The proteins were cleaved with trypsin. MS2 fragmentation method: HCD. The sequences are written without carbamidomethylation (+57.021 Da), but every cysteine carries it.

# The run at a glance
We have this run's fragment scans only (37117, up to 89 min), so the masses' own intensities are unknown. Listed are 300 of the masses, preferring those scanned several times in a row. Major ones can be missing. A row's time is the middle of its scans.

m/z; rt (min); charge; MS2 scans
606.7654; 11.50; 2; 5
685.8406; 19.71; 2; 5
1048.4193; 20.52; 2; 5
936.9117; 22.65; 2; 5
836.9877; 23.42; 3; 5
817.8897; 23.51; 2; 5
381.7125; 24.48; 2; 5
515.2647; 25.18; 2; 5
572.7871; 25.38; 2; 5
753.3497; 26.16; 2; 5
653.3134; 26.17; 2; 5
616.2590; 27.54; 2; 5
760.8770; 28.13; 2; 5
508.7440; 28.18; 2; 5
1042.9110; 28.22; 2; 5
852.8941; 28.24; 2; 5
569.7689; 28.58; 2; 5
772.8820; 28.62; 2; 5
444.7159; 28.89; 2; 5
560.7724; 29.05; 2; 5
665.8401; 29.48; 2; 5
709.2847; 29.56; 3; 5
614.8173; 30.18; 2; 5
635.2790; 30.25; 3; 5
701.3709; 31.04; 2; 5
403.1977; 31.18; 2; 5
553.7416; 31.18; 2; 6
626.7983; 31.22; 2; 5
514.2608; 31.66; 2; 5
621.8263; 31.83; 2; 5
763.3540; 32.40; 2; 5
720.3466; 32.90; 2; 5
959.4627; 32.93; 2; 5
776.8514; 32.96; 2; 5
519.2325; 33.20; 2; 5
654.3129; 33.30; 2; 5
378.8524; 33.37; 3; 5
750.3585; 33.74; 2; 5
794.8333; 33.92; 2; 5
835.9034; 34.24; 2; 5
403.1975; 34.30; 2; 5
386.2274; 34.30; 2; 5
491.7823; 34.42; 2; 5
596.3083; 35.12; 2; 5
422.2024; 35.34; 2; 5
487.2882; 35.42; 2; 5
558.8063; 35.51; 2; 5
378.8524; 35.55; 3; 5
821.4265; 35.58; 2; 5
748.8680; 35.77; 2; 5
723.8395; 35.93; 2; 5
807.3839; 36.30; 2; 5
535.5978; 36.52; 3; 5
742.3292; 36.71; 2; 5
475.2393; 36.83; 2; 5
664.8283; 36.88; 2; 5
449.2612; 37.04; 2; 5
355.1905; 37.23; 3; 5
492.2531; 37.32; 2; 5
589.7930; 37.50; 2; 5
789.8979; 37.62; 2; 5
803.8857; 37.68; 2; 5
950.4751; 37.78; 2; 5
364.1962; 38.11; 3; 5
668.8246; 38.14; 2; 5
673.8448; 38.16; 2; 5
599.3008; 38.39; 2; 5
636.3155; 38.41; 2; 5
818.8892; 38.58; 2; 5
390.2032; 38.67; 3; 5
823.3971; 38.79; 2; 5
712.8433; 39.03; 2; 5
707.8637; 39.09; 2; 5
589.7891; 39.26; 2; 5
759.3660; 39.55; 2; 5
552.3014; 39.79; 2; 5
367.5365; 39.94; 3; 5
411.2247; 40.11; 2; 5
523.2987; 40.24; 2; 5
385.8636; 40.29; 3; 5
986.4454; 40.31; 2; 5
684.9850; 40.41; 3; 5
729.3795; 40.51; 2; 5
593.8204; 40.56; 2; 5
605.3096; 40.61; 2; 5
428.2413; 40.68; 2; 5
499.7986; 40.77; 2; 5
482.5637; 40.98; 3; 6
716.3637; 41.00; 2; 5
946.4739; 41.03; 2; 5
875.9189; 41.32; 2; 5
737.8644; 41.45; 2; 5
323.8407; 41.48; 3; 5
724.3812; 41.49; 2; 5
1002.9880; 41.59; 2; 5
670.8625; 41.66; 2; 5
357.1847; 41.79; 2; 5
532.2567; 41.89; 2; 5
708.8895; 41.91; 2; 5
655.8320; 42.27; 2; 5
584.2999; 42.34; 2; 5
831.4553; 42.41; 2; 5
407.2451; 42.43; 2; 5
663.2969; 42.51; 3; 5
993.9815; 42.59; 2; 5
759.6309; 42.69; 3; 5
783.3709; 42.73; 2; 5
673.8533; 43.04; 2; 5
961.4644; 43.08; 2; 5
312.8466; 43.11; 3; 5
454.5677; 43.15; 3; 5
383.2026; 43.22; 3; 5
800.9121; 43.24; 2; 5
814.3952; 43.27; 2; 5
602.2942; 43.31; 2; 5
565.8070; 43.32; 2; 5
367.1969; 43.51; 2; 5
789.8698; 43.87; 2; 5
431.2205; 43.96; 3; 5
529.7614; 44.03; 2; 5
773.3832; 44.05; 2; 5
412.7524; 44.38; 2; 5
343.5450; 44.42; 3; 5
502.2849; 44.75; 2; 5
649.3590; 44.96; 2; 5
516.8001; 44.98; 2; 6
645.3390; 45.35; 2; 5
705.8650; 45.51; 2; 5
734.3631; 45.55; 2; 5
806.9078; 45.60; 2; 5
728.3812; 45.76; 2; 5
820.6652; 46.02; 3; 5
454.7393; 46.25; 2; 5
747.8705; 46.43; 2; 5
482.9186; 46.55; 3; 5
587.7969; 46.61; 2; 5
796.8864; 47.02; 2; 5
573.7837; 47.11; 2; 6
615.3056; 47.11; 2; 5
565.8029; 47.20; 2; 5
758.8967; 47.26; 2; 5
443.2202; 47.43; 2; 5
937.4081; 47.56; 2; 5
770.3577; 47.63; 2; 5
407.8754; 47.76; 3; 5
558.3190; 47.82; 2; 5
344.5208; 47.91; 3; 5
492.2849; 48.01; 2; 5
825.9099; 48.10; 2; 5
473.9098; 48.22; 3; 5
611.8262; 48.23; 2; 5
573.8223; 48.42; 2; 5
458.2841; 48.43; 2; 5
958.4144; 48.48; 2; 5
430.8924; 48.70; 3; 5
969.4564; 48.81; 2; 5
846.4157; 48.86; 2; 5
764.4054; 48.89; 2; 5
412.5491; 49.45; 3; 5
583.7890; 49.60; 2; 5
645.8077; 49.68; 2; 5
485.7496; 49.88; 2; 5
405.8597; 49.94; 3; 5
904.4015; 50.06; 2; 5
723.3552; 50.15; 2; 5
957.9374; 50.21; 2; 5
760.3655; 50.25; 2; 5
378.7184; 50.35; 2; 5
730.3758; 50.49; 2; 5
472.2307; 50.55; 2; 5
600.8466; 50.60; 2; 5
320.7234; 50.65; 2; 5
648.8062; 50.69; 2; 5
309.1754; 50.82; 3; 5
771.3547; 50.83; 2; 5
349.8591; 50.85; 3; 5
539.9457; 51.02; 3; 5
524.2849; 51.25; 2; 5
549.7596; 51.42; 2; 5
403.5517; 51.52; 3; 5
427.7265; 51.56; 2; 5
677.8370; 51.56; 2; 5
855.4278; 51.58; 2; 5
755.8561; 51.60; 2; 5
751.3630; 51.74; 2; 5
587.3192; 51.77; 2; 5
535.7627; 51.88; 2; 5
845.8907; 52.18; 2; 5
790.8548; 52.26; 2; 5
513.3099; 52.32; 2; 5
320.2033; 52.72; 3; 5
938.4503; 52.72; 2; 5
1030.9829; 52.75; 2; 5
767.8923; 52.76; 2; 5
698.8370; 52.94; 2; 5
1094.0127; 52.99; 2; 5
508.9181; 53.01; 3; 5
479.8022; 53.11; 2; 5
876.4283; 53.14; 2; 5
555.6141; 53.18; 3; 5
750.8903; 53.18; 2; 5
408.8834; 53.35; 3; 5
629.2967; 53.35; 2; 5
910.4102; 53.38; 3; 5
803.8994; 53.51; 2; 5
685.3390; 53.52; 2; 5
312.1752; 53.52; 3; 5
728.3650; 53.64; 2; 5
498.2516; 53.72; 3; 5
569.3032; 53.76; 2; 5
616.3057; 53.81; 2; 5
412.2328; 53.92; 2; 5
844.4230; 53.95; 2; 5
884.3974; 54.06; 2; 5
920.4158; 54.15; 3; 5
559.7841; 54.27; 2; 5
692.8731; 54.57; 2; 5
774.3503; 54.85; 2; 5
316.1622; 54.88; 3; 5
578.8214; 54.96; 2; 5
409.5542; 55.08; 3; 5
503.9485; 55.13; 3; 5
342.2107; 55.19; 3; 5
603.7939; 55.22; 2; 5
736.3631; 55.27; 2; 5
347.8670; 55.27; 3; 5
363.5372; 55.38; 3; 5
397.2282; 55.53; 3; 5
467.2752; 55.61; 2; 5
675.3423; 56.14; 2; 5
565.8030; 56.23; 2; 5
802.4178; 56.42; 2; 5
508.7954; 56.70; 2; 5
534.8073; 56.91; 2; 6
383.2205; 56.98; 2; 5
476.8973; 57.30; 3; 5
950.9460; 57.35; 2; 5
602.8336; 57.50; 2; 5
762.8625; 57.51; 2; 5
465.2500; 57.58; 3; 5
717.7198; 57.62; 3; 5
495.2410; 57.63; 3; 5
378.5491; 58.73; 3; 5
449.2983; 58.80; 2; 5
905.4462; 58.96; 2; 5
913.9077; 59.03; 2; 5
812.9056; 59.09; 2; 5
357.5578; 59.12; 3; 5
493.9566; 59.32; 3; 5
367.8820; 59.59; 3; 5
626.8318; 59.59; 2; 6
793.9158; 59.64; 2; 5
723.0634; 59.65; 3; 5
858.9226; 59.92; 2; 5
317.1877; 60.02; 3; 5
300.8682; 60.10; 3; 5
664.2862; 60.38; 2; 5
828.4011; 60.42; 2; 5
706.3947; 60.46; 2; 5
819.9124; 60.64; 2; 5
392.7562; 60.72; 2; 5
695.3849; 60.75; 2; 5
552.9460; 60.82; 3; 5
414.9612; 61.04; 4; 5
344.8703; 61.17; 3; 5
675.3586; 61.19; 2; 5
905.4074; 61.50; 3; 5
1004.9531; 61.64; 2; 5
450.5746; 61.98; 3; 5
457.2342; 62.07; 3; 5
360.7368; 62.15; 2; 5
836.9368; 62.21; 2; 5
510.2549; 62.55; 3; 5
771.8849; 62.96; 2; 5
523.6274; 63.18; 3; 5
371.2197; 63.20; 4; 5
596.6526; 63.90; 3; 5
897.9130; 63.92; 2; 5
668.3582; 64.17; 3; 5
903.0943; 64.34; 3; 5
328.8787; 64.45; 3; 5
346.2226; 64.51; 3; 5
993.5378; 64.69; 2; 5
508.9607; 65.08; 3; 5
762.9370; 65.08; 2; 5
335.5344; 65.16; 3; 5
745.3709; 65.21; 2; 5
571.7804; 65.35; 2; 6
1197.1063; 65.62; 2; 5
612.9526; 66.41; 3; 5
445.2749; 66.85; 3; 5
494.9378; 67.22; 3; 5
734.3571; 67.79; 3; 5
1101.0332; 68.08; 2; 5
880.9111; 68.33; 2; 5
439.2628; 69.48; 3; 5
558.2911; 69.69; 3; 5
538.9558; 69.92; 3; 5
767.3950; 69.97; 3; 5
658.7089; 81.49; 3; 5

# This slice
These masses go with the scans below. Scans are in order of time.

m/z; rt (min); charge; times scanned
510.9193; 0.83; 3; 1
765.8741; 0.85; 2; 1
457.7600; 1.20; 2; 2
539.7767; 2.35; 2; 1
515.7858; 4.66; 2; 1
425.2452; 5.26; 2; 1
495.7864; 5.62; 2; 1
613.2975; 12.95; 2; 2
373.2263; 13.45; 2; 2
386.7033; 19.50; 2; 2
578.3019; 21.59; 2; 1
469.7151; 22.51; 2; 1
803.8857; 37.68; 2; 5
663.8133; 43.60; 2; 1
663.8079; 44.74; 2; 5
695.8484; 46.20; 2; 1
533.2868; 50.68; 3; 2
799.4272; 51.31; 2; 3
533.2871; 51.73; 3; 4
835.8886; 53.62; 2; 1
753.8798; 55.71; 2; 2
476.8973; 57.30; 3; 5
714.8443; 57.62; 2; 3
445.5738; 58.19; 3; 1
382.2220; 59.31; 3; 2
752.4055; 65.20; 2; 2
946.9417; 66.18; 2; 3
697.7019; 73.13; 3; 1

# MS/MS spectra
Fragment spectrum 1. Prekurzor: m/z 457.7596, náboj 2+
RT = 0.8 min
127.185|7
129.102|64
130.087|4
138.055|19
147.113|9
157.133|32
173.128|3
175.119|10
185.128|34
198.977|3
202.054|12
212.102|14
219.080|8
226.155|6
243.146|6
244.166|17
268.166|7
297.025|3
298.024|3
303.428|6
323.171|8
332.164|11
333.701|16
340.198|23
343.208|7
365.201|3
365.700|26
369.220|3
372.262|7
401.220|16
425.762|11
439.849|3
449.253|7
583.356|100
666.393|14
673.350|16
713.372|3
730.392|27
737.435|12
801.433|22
What each peak is: 583.356: y5 | 129.102: y1-H2O | 185.128: b2 | 157.133: a2 | 730.392: y6 | 365.700: y6(2+) | 340.198: PNK internal | 801.433: y7 | 244.166: y2 | 401.220: y7(2+) | 333.701: y6-CH4SO(2+) | 212.102: PN internal | 666.393: y6-CH4SO | 737.435: y7-CH4SO | 332.164: b3 | 425.762: precursor-CH4SO(2+) | 147.113: y1 | 219.080: AM[Oxidation] internal | 268.166: b3-CH4SO | 372.262: y3 | 243.146: NK internal | 226.155: y2-H2O | 130.087: y1-NH3 | 369.220: y7-CH4SO(2+) | 713.372: y6-NH3
Ranked matches:
#1 IAM[Oxidation]PNKPK: almost certain

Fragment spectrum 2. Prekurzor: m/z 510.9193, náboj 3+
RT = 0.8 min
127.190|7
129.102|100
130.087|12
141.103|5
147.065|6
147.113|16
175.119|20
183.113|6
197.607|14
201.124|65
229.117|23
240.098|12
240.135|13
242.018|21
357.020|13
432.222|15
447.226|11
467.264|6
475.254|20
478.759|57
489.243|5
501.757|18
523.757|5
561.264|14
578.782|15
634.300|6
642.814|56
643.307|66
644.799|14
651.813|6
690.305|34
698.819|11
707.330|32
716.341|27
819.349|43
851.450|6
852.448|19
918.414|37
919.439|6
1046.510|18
What each peak is: 643.307: y10-NH3(2+) | 201.124: a2 | 642.814: y10-H2O(2+) | 819.349: y6 | 918.414: y7 | 690.305: y5 | 707.330: y11-H2O(2+) | 716.341: y11(2+) | 229.117: b2 | 175.119: y1 | 1046.510: y8 | 432.222: y3 | 578.782: y9-H2O(2+) | 561.264: y4 | 651.813: y10(2+) | 523.757: y8(2+)
Ranked matches:
#1 VEQQKVEEEQER: almost certain

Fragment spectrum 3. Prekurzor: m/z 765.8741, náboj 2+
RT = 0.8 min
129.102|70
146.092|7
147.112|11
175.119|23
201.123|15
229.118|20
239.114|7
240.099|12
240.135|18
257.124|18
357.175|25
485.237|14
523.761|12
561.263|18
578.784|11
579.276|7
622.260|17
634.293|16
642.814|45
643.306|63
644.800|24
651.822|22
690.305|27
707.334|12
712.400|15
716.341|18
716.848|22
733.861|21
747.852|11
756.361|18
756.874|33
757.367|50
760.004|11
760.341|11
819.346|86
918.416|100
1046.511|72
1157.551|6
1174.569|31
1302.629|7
Same neutral mass as scan 2, at another charge and at about the same time. The peaks in common include that scan's y4, y5, y6, y7, y8, y8(2+), y10(2+) and y11(2+).
What each peak is: 918.416: y7 | 819.346: y6 | 1046.511: y8 | 643.306: y10-NH3(2+) | 757.367: precursor-NH3(2+) | 642.814: y10-H2O(2+) | 756.874: precursor-H2O(2+) | 1174.569: y9 | 690.305: y5 | 357.175: b3 | 175.119: y1 | 651.822: y10(2+) | 716.848: y11(2+)+i | 229.118: b2 | 561.263: y4 | 716.341: y11(2+) | 257.124: QQ internal | 201.123: a2 | 712.400: b6 | 485.237: b4 | 707.334: y11-H2O(2+) | 523.761: y8(2+) | 578.784: y9-H2O(2+) | 1302.629: y10 | 579.276: y9-NH3(2+) | 1157.551: y9-NH3
Ranked matches:
#1 VEQQKVEEEQER: almost certain

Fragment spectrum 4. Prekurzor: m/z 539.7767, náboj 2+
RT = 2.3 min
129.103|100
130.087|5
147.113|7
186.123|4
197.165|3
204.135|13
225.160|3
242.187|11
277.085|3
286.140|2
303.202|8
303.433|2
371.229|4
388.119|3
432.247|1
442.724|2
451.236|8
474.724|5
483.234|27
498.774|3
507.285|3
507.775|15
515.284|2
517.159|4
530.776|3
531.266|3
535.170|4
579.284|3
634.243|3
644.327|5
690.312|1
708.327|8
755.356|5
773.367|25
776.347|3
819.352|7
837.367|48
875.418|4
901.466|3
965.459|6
What each peak is: 129.103: y1-H2O | 837.367: y7 | 483.234: y8(2+) | 773.367: y7-CH4SO | 507.775: precursor-CH4SO(2+) | 204.135: y2 | 242.187: b2 | 708.327: y6 | 303.202: y3 | 451.236: y8-CH4SO(2+) | 147.113: y1 | 819.352: y7-H2O | 965.459: y8 | 644.327: y6-CH4SO | 474.724: y8-NH3(2+) | 130.087: y1-NH3 | 186.123: y2-H2O | 371.229: b3 | 875.418: b7 | 535.170: EEM[Oxidation]E internal | 530.776: precursor-H2O(2+) | 579.284: y5 | 225.160: b2-NH3 | 277.085: EM[Oxidation] internal | 901.466: y8-CH4SO | 531.266: precursor-NH3(2+) | 776.347: b6 | 515.284: y5-CH4SO | 286.140: EVG internal | 432.247: y4 | 690.312: y6-H2O
Ranked matches:
#1 LKEEM[Oxidation]EVGK: almost certain

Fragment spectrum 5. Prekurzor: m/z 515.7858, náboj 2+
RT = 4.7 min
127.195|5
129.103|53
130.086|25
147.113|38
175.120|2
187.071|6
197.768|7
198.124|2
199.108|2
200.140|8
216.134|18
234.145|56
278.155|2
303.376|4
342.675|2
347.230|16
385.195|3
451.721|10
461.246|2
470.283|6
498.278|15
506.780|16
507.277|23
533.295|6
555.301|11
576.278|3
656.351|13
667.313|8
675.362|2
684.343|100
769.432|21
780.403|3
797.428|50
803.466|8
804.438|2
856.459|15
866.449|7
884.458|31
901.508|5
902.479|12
What each peak is: 684.343: b6 | 234.145: y2 | 129.103: y1-H2O | 797.428: b7 | 147.113: y1 | 884.458: b8 | 130.086: y1-NH3 | 507.277: precursor-NH3(2+) | 769.432: a7 | 216.134: y2-H2O | 347.230: y3 | 506.780: precursor-H2O(2+) | 856.459: y8-H2O | 498.278: b4 | 656.351: a6 | 555.301: b5 | 667.313: b6-NH3 | 866.449: b8-H2O | 470.283: a4 | 533.295: y5 | 187.071: GE internal | 385.195: b3 | 780.403: b7-NH3 | 342.675: b6(2+) | 278.155: b5(2+)
Ranked matches:
#1 RNNIGELSK: almost certain

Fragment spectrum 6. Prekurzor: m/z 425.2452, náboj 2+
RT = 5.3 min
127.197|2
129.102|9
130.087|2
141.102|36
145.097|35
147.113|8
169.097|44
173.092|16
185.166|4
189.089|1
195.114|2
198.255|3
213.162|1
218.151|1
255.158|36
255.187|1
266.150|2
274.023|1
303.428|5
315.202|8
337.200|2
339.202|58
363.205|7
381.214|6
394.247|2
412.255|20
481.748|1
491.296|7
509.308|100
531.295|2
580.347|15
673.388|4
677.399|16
What each peak is: 509.308: y5 | 339.202: y7(2+) | 169.097: AP internal | 255.158: y5(2+) | 141.102: AP-CO internal | 145.097: a2 | 412.255: y4 | 677.399: y7 | 173.092: b2 | 580.347: y6 | 129.102: y1-H2O | 147.113: y1 | 315.202: y3 | 363.205: PAPP internal | 195.114: PP internal | 531.295: PAPPPA internal | 130.087: y1-NH3 | 266.150: PAP internal | 394.247: y4-H2O | 218.151: y2
Ranked matches:
#1 TAPAPPPAK: almost certain

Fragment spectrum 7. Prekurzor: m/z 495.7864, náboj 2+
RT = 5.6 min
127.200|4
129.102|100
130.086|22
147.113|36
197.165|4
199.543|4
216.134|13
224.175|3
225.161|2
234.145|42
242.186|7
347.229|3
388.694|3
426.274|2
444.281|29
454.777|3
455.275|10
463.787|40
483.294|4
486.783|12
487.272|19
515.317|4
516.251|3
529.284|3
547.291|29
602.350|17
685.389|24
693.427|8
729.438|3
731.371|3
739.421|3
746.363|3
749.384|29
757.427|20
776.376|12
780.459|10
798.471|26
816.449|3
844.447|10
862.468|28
What each peak is: 129.102: y1-H2O | 234.145: y2 | 463.787: precursor-CH4SO(2+) | 147.113: y1 | 547.291: b5 | 749.384: y7 | 444.281: y4 | 862.468: y8 | 798.471: y8-CH4SO | 685.389: y7-CH4SO | 130.086: y1-NH3 | 757.427: b7 | 487.272: precursor-NH3(2+) | 602.350: y6 | 216.134: y2-H2O | 486.783: precursor-H2O(2+) | 780.459: b8-CH4SO | 693.427: b7-CH4SO | 242.186: b2 | 483.294: b5-CH4SO | 515.317: y5 | 347.229: y3 | 224.175: b2-H2O | 529.284: b5-H2O | 731.371: y7-H2O | 739.421: b7-H2O | 225.161: b2-NH3 | 426.274: y4-H2O
Ranked matches:
#1 KLM[Oxidation]SAPLSK: almost certain

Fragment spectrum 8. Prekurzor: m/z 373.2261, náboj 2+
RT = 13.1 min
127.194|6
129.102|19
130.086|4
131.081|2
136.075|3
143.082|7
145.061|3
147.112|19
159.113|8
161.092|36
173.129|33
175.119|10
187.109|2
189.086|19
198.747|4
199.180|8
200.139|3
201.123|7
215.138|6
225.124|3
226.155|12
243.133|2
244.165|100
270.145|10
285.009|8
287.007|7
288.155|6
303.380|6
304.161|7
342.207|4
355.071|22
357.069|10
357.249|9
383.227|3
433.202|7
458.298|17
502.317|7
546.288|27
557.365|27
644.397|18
What each peak is: 244.165: y2 | 161.092: a2 | 173.129: VT-CO internal | 557.365: y5 | 189.086: b2 | 147.112: y1 | 129.102: y1-H2O | 644.397: y6 | 458.298: y4 | 226.155: y2-H2O | 270.145: b3-H2O | 357.249: y3 | 159.113: SV-CO internal | 201.123: VT internal | 215.138: TI internal | 288.155: b3 | 130.086: y1-NH3 | 187.109: SV internal
Ranked matches:
#1 TSVTIPK: almost certain

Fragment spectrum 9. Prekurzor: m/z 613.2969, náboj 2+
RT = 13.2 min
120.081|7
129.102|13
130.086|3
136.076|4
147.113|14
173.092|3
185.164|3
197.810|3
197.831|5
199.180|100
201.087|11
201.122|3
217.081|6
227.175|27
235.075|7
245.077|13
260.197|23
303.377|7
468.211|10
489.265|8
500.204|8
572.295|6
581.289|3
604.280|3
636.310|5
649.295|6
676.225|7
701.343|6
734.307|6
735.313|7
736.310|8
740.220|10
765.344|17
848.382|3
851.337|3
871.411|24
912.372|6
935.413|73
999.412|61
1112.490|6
What each peak is: 199.180: a2 | 935.413: y9-CH4SO | 999.412: y9 | 227.175: b2 | 260.197: y2 | 765.344: y7 | 147.113: y1 | 129.102: y1-H2O | 468.211: y9-CH4SO(2+) | 500.204: y9(2+) | 489.265: y5 | 235.075: SM[Oxidation] internal | 701.343: y7-CH4SO | 1112.490: y10 | 912.372: y8 | 581.289: precursor-CH4SO(2+) | 848.382: y8-CH4SO | 130.086: y1-NH3 | 201.122: IS internal
Ranked matches:
#1 IISM[Oxidation]EM[Oxidation]GGDIK: almost certain

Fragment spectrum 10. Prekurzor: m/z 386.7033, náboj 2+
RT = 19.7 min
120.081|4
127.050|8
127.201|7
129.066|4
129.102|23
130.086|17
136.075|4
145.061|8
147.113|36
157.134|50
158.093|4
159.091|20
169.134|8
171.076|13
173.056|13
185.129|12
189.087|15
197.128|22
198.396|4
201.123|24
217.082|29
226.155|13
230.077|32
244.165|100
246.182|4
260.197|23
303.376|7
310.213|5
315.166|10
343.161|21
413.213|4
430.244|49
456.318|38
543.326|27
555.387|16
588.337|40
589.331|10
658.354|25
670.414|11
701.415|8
What each peak is: 244.165: y2 | 430.244: y3 | 147.113: y1 | 230.077: b3 | 543.326: y4 | 658.354: y5 | 129.102: y1-H2O | 343.161: b4 | 159.091: imm W | 130.086: y1-NH3 | 173.056: GD internal | 226.155: y2-H2O | 315.166: a4 | 145.061: GD-CO internal
Ranked matches:
#1 GGDIWPK: almost certain

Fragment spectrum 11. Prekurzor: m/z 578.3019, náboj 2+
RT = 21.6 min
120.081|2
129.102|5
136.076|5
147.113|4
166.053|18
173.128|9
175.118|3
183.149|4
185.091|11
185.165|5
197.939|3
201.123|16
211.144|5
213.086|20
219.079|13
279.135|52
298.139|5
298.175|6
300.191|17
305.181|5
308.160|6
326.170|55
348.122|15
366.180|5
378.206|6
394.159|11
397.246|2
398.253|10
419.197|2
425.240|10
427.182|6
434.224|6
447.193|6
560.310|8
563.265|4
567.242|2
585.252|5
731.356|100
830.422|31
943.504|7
What each peak is: 731.356: y7 | 326.170: b3 | 830.422: y8 | 213.086: b2 | 201.123: y2-NH3 | 185.091: a2 | 425.240: b4 | 943.504: y9 | 308.160: b3-H2O | 298.175: a3 | 427.182: PAEE internal | 434.224: y4 | 305.181: y3 | 129.102: y1-H2O | 211.144: PI internal | 585.252: PAEESA internal | 298.139: PAE internal | 366.180: y7(2+) | 563.265: y5 | 147.113: y1 | 183.149: PI-CO internal | 397.246: a4
Ranked matches:
#1 DPIVPAEESAK: almost certain

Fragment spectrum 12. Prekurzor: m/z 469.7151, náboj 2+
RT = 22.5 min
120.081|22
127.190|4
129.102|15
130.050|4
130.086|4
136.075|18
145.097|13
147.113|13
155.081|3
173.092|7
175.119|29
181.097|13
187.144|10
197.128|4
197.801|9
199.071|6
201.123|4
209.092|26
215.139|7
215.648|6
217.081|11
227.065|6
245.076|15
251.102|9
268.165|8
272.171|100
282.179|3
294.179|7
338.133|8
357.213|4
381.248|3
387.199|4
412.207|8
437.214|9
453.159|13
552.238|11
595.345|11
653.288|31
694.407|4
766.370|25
What each peak is: 272.171: y2 | 175.119: y1 | 209.092: b2 | 453.159: b4 | 181.097: a2 | 552.238: b5 | 338.133: b3 | 387.199: y3
Ranked matches:
#1 [Gln->pyro-Glu]-QPEDVDPR: almost certain

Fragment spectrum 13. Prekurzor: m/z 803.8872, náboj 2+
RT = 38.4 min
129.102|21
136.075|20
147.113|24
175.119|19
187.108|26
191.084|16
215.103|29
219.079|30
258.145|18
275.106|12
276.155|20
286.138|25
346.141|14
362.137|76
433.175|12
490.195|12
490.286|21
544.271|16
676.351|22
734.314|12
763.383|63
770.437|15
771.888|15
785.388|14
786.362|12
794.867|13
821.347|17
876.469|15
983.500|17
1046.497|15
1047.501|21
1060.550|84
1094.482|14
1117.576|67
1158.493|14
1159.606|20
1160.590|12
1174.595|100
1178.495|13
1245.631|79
What each peak is: 147.113: y1 | 129.102: y1-H2O | 1159.606: y10 | 136.075: imm Y | 276.155: y2 | 258.145: y2-H2O | 770.437: y7 | 794.867: precursor-NH3(2+)
Ranked matches:
#1 TGQCPYEPAVQVEK with an M+1 precursor: more likely than not

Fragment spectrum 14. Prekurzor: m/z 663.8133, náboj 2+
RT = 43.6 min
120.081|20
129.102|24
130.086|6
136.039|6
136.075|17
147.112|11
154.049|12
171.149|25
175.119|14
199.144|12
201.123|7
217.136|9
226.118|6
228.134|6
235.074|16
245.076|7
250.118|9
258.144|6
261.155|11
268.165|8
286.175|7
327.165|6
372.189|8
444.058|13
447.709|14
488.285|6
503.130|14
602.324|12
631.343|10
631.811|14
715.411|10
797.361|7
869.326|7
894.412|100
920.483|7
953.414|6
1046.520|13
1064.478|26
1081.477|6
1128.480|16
What each peak is: 894.412: y7 | 1064.478: y9-CH4SO | 171.149: a2 | 120.081: imm F | 235.074: SM[Oxidation] internal | 1128.480: y9 | 447.709: y7(2+) | 175.119: y1 | 631.811: precursor-CH4SO(2+) | 199.144: b2 | 268.165: b3-H2O | 797.361: y6 | 286.175: b3
Ranked matches:
#1 VVSM[Oxidation]PSCEVFR: almost certain

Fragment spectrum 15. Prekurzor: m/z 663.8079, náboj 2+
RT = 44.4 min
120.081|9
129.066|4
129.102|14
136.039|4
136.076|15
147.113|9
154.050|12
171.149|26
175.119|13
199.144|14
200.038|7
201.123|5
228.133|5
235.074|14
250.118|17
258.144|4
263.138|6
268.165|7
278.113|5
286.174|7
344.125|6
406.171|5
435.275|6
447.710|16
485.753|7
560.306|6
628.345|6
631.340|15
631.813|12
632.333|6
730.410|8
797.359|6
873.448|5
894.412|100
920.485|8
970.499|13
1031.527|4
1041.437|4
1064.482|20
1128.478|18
The same precursor as scan 14. The peaks in common include scan 14's b2, b3, y1, y6, y7, y7(2+) and y9.
What each peak is: 894.412: y7 | 171.149: a2 | 1064.482: y9-CH4SO | 1128.478: y9 | 447.710: y7(2+) | 199.144: b2 | 235.074: SM[Oxidation] internal | 175.119: y1 | 631.813: precursor-CH4SO(2+) | 120.081: imm F | 268.165: b3-H2O | 286.174: b3 | 797.359: y6
Ranked matches:
#1 VVSM[Oxidation]PSCEVFR: highly likely

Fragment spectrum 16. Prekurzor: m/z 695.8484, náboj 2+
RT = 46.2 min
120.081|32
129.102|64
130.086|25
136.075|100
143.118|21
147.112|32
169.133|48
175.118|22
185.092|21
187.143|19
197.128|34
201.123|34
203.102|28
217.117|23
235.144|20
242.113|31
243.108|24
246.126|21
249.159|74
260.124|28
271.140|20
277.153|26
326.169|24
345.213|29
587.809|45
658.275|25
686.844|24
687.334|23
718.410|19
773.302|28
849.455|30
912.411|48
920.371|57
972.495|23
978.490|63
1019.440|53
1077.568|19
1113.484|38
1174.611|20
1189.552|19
What each peak is: 129.102: y1-H2O | 978.490: y9 | 587.809: y11(2+) | 147.112: y1 | 849.455: y8 | 130.086: y1-NH3 | 686.844: precursor-H2O(2+) | 326.169: PVE internal | 217.117: y2-NH3 | 687.334: precursor-NH3(2+) | 1174.611: y11 | 718.410: y7 | 1077.568: y10
Ranked matches:
#1 DTPVEMTQLAASK: almost certain

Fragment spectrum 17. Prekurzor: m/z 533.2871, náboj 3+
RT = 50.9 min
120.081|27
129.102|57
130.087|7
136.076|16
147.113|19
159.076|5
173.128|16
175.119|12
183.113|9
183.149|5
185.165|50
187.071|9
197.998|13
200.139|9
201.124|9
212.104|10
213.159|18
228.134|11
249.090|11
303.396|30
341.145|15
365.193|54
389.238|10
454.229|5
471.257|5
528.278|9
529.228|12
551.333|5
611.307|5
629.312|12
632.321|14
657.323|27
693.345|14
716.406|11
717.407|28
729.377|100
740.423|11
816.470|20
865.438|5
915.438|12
What each peak is: 729.377: y6 | 129.102: y1-H2O | 365.193: y6(2+) | 185.165: a2 | 147.113: y1 | 213.159: b2 | 341.145: EPN internal | 693.345: y13(2+) | 632.321: y5 | 915.438: y8 | 529.228: PSGTGE internal | 740.423: b8 | 212.104: PN internal | 389.238: y3 | 187.071: GE internal | 130.087: y1-NH3 | 159.076: GT internal | 454.229: PNEL internal
Ranked matches:
#1 IVKPSGTGEPNELEK: almost certain

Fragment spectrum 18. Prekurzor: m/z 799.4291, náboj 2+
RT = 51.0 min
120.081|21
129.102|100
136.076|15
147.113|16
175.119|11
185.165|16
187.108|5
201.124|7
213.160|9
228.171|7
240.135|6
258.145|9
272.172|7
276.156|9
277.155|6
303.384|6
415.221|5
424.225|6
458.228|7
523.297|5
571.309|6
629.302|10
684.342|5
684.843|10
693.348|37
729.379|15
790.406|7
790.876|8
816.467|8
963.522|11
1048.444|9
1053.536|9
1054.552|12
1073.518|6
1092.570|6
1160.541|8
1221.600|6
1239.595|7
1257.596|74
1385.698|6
Same neutral mass as scan 17, in a different charge state and at about the same time. Recurring here: that scan's b2, y1, y6 and y13(2+).
What each peak is: 129.102: y1-H2O | 1257.596: y12 | 693.348: y13(2+) | 185.165: a2 | 147.113: y1 | 729.379: y6 | 629.302: y12(2+) | 684.843: y13-NH3(2+) | 258.145: y2-H2O | 213.160: b2 | 276.156: y2 | 1160.541: y11 | 1239.595: y12-H2O | 458.228: y8(2+) | 228.171: VK internal | 1073.518: y10 | 1385.698: y13 | 684.342: y13-H2O(2+)
Ranked matches:
#1 IVKPSGTGEPNELEK: almost certain

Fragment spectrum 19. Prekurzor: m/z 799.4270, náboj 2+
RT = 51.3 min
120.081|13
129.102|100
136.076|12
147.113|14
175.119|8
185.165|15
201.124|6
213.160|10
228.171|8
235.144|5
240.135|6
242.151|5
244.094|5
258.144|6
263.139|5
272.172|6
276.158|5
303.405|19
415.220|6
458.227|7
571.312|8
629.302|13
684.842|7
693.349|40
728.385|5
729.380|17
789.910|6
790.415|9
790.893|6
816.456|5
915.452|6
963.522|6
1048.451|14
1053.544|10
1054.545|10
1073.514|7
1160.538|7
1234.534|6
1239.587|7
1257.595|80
The same neutral mass as scan 17, in a different charge state and at about the same time. Shared peaks include that scan's b2, y1, y6, y8 and y13(2+).
What each peak is: 129.102: y1-H2O | 1257.595: y12 | 693.349: y13(2+) | 729.380: y6 | 185.165: a2 | 147.113: y1 | 629.302: y12(2+) | 213.160: b2 | 790.415: precursor-H2O(2+) | 228.171: VK internal | 1239.587: y12-H2O | 1073.514: y10 | 684.842: y13-NH3(2+) | 458.227: y8(2+) | 1160.538: y11 | 258.144: y2-H2O | 915.452: y8 | 276.158: y2 | 244.094: NE internal
Ranked matches:
#1 IVKPSGTGEPNELEK: almost certain

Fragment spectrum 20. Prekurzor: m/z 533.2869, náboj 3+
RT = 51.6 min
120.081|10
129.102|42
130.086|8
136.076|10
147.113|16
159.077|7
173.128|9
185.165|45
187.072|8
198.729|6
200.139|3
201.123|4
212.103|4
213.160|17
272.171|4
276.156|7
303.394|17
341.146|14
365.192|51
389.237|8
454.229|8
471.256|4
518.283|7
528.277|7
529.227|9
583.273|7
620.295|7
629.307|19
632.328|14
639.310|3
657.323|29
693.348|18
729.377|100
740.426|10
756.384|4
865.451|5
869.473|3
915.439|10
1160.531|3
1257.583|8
Same neutral mass as scan 19, in a different charge state and at about the same time. The peaks in common include scan 19's y1, y2, y6, y8, y11, y12, y12(2+) and y13(2+).
What each peak is: 729.377: y6 | 365.192: y6(2+) | 185.165: a2 | 129.102: y1-H2O | 629.307: y12(2+) | 693.348: y13(2+) | 213.160: b2 | 147.113: y1 | 341.146: EPN internal | 632.328: y5 | 915.439: y8 | 740.426: b8 | 529.227: PSGTGE internal | 130.086: y1-NH3 | 389.237: y3 | 454.229: PNEL internal | 187.072: GE internal | 1257.583: y12 | 583.273: PNELE internal | 276.156: y2 | 620.295: y12-H2O(2+) | 518.283: y4 | 159.077: GT internal | 212.103: PN internal | 869.473: b9 | 1160.531: y11
Ranked matches:
#1 IVKPSGTGEPNELEK: almost certain

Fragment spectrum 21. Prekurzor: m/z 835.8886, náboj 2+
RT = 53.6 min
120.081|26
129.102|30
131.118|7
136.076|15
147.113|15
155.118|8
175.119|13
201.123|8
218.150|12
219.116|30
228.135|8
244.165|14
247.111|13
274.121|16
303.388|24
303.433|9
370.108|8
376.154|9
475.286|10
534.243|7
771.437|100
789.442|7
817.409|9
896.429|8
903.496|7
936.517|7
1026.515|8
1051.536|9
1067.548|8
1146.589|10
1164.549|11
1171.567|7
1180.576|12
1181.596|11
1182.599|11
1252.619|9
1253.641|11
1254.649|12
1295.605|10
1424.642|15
What each peak is: 771.437: y8-H2O | 129.102: y1-H2O | 219.116: a2 | 120.081: imm F | 147.113: y1 | 1424.642: y13 | 247.111: b2 | 218.150: y2 | 1180.576: y11 | 475.286: y5 | 1295.605: y12 | 376.154: b3 | 1051.536: y10 | 201.123: y2-NH3 | 228.135: NI internal | 936.517: y9 | 789.442: y8
Ranked matches:
#1 M[Oxidation]VEDEDFSNISGLAK: highly likely

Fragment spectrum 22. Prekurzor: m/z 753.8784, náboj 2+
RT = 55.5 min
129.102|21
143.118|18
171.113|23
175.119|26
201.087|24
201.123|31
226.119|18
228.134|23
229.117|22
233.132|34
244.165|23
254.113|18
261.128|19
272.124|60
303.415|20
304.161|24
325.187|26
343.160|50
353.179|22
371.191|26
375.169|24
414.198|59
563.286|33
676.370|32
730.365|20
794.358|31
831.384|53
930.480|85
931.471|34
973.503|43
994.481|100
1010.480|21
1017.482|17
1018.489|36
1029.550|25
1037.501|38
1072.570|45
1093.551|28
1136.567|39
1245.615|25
What each peak is: 272.124: b3 | 831.384: b8 | 1072.570: y10-CH4SO | 973.503: y9-CH4SO | 1136.567: y10 | 1037.501: y9 | 563.286: y5 | 676.370: y6 | 371.191: b4 | 201.087: b2 | 244.165: y2 | 353.179: b4-H2O | 129.102: y1-H2O | 254.113: b3-H2O
Ranked matches:
#1 EAAVVDM[Oxidation]VLATM[Oxidation]PK: almost certain

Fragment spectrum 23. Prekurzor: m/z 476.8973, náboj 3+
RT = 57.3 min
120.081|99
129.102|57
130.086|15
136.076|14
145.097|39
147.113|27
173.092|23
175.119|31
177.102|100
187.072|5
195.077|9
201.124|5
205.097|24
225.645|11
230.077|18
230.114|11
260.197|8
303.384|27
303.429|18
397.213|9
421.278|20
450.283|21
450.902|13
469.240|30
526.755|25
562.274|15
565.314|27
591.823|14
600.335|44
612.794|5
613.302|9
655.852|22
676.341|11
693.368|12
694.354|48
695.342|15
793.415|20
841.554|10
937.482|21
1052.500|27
What each peak is: 177.102: a2 | 120.081: imm F | 694.354: y5 | 145.097: TA-CO internal | 175.119: y1 | 469.240: y8(2+) | 565.314: y4 | 1052.500: y9 | 526.755: y9(2+) | 205.097: b2 | 173.092: TA internal | 937.482: y8 | 450.283: y3 | 793.415: y6 | 562.274: y10(2+) | 225.645: y3(2+) | 676.341: y5-H2O | 397.213: y6(2+) | 187.072: AD internal | 612.794: y11(2+)
Ranked matches:
#1 GFTADGSVEDFKR: almost certain

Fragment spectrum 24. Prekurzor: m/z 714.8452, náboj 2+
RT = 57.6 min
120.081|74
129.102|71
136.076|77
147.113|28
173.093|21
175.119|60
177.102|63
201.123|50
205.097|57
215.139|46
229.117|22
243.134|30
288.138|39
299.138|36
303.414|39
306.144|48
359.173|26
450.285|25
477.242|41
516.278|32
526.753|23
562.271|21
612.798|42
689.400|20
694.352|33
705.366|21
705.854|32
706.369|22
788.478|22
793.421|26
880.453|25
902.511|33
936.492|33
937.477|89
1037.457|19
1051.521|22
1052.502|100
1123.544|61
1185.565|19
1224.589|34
The same neutral mass as scan 23, at another charge and at about the same time. The peaks in common include scan 23's y3, y5, y6, y8, y9, y9(2+), y10(2+) and y11(2+).
What each peak is: 1052.502: y9 | 937.477: y8 | 120.081: imm F | 177.102: a2 | 1123.544: y10 | 175.119: y1 | 205.097: b2 | 201.123: VE-CO internal | 306.144: b3 | 612.798: y11(2+) | 288.138: b3-H2O | 1224.589: y11 | 694.352: y5 | 793.421: y6 | 359.173: b4-H2O | 880.453: y7 | 450.285: y3 | 526.753: y9(2+) | 229.117: VE internal | 562.271: y10(2+) | 173.093: TA internal
Ranked matches:
#1 GFTADGSVEDFKR: almost certain

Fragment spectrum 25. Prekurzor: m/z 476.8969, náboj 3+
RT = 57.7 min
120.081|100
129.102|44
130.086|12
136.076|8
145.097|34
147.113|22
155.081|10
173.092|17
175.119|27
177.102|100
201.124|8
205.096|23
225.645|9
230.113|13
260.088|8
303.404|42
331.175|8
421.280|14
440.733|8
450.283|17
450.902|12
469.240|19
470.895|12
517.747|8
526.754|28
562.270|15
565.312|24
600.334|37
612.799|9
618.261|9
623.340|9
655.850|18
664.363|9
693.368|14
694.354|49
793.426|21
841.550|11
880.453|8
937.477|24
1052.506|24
The same precursor as scan 23 and at about the same time. Shared peaks include that scan's y5, y6, y8, y8(2+), y9, y9(2+), y10(2+) and y11(2+).
What each peak is: 120.081: imm F | 177.102: a2 | 694.354: y5 | 145.097: TA-CO internal | 526.754: y9(2+) | 175.119: y1 | 937.477: y8 | 1052.506: y9 | 565.312: y4 | 205.096: b2 | 793.426: y6 | 469.240: y8(2+) | 450.283: y3 | 173.092: TA internal | 562.270: y10(2+) | 470.895: precursor-H2O(3+) | 155.081: TA-H2O internal | 612.799: y11(2+) | 225.645: y3(2+) | 618.261: b7-H2O | 260.088: DGS internal | 440.733: y7(2+) | 517.747: y9-H2O(2+) | 880.453: y7
Ranked matches:
#1 GFTADGSVEDFKR: almost certain

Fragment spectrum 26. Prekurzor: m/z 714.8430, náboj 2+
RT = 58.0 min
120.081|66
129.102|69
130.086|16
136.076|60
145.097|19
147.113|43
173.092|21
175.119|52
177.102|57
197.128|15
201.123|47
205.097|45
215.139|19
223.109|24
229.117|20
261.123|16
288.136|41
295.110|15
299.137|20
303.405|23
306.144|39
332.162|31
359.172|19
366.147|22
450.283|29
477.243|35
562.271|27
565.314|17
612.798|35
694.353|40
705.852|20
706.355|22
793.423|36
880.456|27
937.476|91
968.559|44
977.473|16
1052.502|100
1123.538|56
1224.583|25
The same neutral mass as scan 23, at another charge. The peaks in common include that scan's y3, y4, y5, y6, y8, y9, y10(2+) and y11(2+).
What each peak is: 1052.502: y9 | 937.476: y8 | 120.081: imm F | 177.102: a2 | 1123.538: y10 | 175.119: y1 | 201.123: VE-CO internal | 205.097: b2 | 288.136: b3-H2O | 694.353: y5 | 306.144: b3 | 793.423: y6 | 612.798: y11(2+) | 450.283: y3 | 562.271: y10(2+) | 880.456: y7 | 1224.583: y11 | 173.092: TA internal | 229.117: VE internal | 145.097: TA-CO internal | 359.172: b4-H2O | 565.314: y4
Ranked matches:
#1 GFTADGSVEDFKR: almost certain

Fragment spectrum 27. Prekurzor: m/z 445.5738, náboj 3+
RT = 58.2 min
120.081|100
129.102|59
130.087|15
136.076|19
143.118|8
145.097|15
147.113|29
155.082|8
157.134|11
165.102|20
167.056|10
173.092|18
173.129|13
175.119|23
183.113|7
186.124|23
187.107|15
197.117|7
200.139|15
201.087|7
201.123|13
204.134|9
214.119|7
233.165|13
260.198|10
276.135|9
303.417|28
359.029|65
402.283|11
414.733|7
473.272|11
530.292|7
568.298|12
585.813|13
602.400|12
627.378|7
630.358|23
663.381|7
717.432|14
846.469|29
What each peak is: 120.081: imm F | 846.469: y7 | 175.119: y1 | 717.432: y6 | 585.813: y10-NH3(2+) | 602.400: y5 | 473.272: y8(2+) | 402.283: y3 | 276.135: b2 | 530.292: y9(2+) | 414.733: y7-H2O(2+)
Ranked matches:
#1 FQNVEDSIVKR: almost certain

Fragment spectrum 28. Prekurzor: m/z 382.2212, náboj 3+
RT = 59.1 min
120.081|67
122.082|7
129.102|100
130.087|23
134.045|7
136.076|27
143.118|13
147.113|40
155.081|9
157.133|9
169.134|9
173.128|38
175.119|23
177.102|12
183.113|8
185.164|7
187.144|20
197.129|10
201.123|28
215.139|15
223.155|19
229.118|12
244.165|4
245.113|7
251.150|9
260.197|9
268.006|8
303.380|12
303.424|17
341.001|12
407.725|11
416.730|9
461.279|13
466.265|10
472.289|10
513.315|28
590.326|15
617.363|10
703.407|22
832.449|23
What each peak is: 129.102: y1-H2O | 147.113: y1 | 130.087: y1-NH3 | 832.449: y7 | 703.407: y6 | 590.326: y5 | 461.279: y4 | 407.725: y7-H2O(2+) | 260.197: y2 | 416.730: y7(2+)
Ranked matches:
#1 KIAELESNIK: highly likely

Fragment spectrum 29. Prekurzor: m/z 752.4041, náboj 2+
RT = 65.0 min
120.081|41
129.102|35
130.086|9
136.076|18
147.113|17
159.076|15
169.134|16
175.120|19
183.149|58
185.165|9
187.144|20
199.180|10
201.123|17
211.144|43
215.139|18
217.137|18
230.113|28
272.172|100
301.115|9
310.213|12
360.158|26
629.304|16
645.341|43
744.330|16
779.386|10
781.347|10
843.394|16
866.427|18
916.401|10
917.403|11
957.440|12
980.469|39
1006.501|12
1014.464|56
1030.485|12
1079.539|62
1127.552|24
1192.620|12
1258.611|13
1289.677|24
What each peak is: 1079.539: y9 | 645.341: y11(2+) | 120.081: imm F | 980.469: y8 | 129.102: y1-H2O | 1289.677: y11 | 187.144: a2 | 866.427: y7 | 215.139: b2 | 147.113: y1 | 310.213: PIV internal | 1192.620: y10 | 779.386: y6 | 130.086: y1-NH3
Ranked matches:
#1 ITPIVNSFEDLQK: almost certain

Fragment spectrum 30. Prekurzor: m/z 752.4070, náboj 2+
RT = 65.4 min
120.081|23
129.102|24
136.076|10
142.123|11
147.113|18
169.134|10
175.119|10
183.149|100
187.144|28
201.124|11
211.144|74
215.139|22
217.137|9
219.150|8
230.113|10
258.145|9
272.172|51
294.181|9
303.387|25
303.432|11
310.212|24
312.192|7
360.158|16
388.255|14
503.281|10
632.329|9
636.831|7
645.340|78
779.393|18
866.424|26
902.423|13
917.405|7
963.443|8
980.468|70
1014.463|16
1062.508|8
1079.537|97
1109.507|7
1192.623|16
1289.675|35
The same precursor as scan 29 and at about the same time. The peaks in common include that scan's y1, y6, y7, y8, y9, y10, y11 and y11(2+).
What each peak is: 183.149: PI-CO internal | 1079.537: y9 | 645.340: y11(2+) | 211.144: PI internal | 980.468: y8 | 1289.675: y11 | 187.144: a2 | 866.424: y7 | 310.212: PIV internal | 129.102: y1-H2O | 120.081: imm F | 215.139: b2 | 147.113: y1 | 779.393: y6 | 1192.623: y10 | 388.255: y3 | 503.281: y4 | 632.329: y5 | 258.145: y2-NH3 | 294.181: b3-H2O | 1062.508: y9-NH3 | 963.443: y8-NH3 | 312.192: b3 | 636.831: y11-NH3(2+)
Ranked matches:
#1 ITPIVNSFEDLQK: almost certain

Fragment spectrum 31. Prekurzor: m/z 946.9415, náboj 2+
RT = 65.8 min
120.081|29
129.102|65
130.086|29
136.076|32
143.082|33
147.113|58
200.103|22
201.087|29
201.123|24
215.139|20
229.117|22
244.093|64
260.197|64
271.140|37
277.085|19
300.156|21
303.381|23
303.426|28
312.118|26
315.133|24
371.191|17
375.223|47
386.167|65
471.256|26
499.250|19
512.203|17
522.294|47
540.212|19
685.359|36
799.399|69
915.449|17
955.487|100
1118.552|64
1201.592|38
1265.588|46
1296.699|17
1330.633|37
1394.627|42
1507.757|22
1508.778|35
What each peak is: 955.487: y8 | 799.399: y6 | 129.102: y1-H2O | 386.167: b4 | 244.093: QD internal | 260.197: y2 | 1118.552: y9 | 147.113: y1 | 375.223: y3 | 522.294: y4 | 1265.588: y10 | 1394.627: y11 | 1201.592: y10-CH4SO | 1330.633: y11-CH4SO | 271.140: b3 | 685.359: y5 | 143.082: b2 | 136.076: imm Y | 130.086: y1-NH3 | 120.081: imm F | 471.256: a5 | 315.133: AQD internal | 201.123: DL-CO internal | 229.117: DL internal | 200.103: AQ internal | 540.212: NYFD internal | 277.085: EM[Oxidation] internal | 499.250: b5
Ranked matches:
#1 AAQDLEM[Oxidation]YGVNYFDIK: almost certain

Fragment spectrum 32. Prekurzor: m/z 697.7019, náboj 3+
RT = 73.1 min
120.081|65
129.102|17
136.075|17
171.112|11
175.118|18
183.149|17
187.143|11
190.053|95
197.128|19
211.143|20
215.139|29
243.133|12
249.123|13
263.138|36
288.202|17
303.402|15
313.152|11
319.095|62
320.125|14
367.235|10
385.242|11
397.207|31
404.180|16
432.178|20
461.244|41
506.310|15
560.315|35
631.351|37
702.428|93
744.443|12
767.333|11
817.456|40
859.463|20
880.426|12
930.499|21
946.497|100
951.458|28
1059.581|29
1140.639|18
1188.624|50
What each peak is: 120.081: imm F | 461.244: y5 | 631.351: y7 | 560.315: y6 | 397.207: PLAD internal | 951.458: b9 | 930.499: y10 | 859.463: y9 | 1140.639: y12 | 175.118: y1 | 744.443: y8 | 880.426: b8 | 767.333: b7 | 171.112: b2
Ranked matches:
#1 VAQM[Oxidation]SSFIAPLADLAVGAASR: almost certain

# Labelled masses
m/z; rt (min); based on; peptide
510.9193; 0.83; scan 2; VEQQKVEEEQER
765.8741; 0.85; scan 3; VEQQKVEEEQER
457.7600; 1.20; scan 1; IAM[Oxidation]PNKPK
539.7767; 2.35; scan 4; LKEEM[Oxidation]EVGK
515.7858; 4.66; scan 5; RNNIGELSK
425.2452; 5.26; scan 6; TAPAPPPAK
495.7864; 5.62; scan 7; KLM[Oxidation]SAPLSK
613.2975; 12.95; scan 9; IISM[Oxidation]EM[Oxidation]GGDIK
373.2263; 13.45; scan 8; TSVTIPK
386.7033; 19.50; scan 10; GGDIWPK
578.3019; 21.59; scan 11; DPIVPAEESAK
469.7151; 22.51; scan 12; [Gln->pyro-Glu]-QPEDVDPR
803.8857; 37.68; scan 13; TGQCPYEPAVQVEK with an M+1 precursor (uncertain)
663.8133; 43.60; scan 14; VVSM[Oxidation]PSCEVFR
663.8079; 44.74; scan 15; VVSM[Oxidation]PSCEVFR
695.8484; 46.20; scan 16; DTPVEMTQLAASK
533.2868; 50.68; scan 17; IVKPSGTGEPNELEK
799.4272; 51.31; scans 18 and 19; IVKPSGTGEPNELEK
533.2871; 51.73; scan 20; IVKPSGTGEPNELEK
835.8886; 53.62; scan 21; M[Oxidation]VEDEDFSNISGLAK
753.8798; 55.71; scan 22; EAAVVDM[Oxidation]VLATM[Oxidation]PK
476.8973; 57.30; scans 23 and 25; GFTADGSVEDFKR
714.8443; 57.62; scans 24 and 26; GFTADGSVEDFKR
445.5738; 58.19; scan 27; FQNVEDSIVKR
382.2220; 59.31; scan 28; KIAELESNIK
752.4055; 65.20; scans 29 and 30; ITPIVNSFEDLQK
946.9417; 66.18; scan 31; AAQDLEM[Oxidation]YGVNYFDIK
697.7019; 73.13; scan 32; VAQM[Oxidation]SSFIAPLADLAVGAASR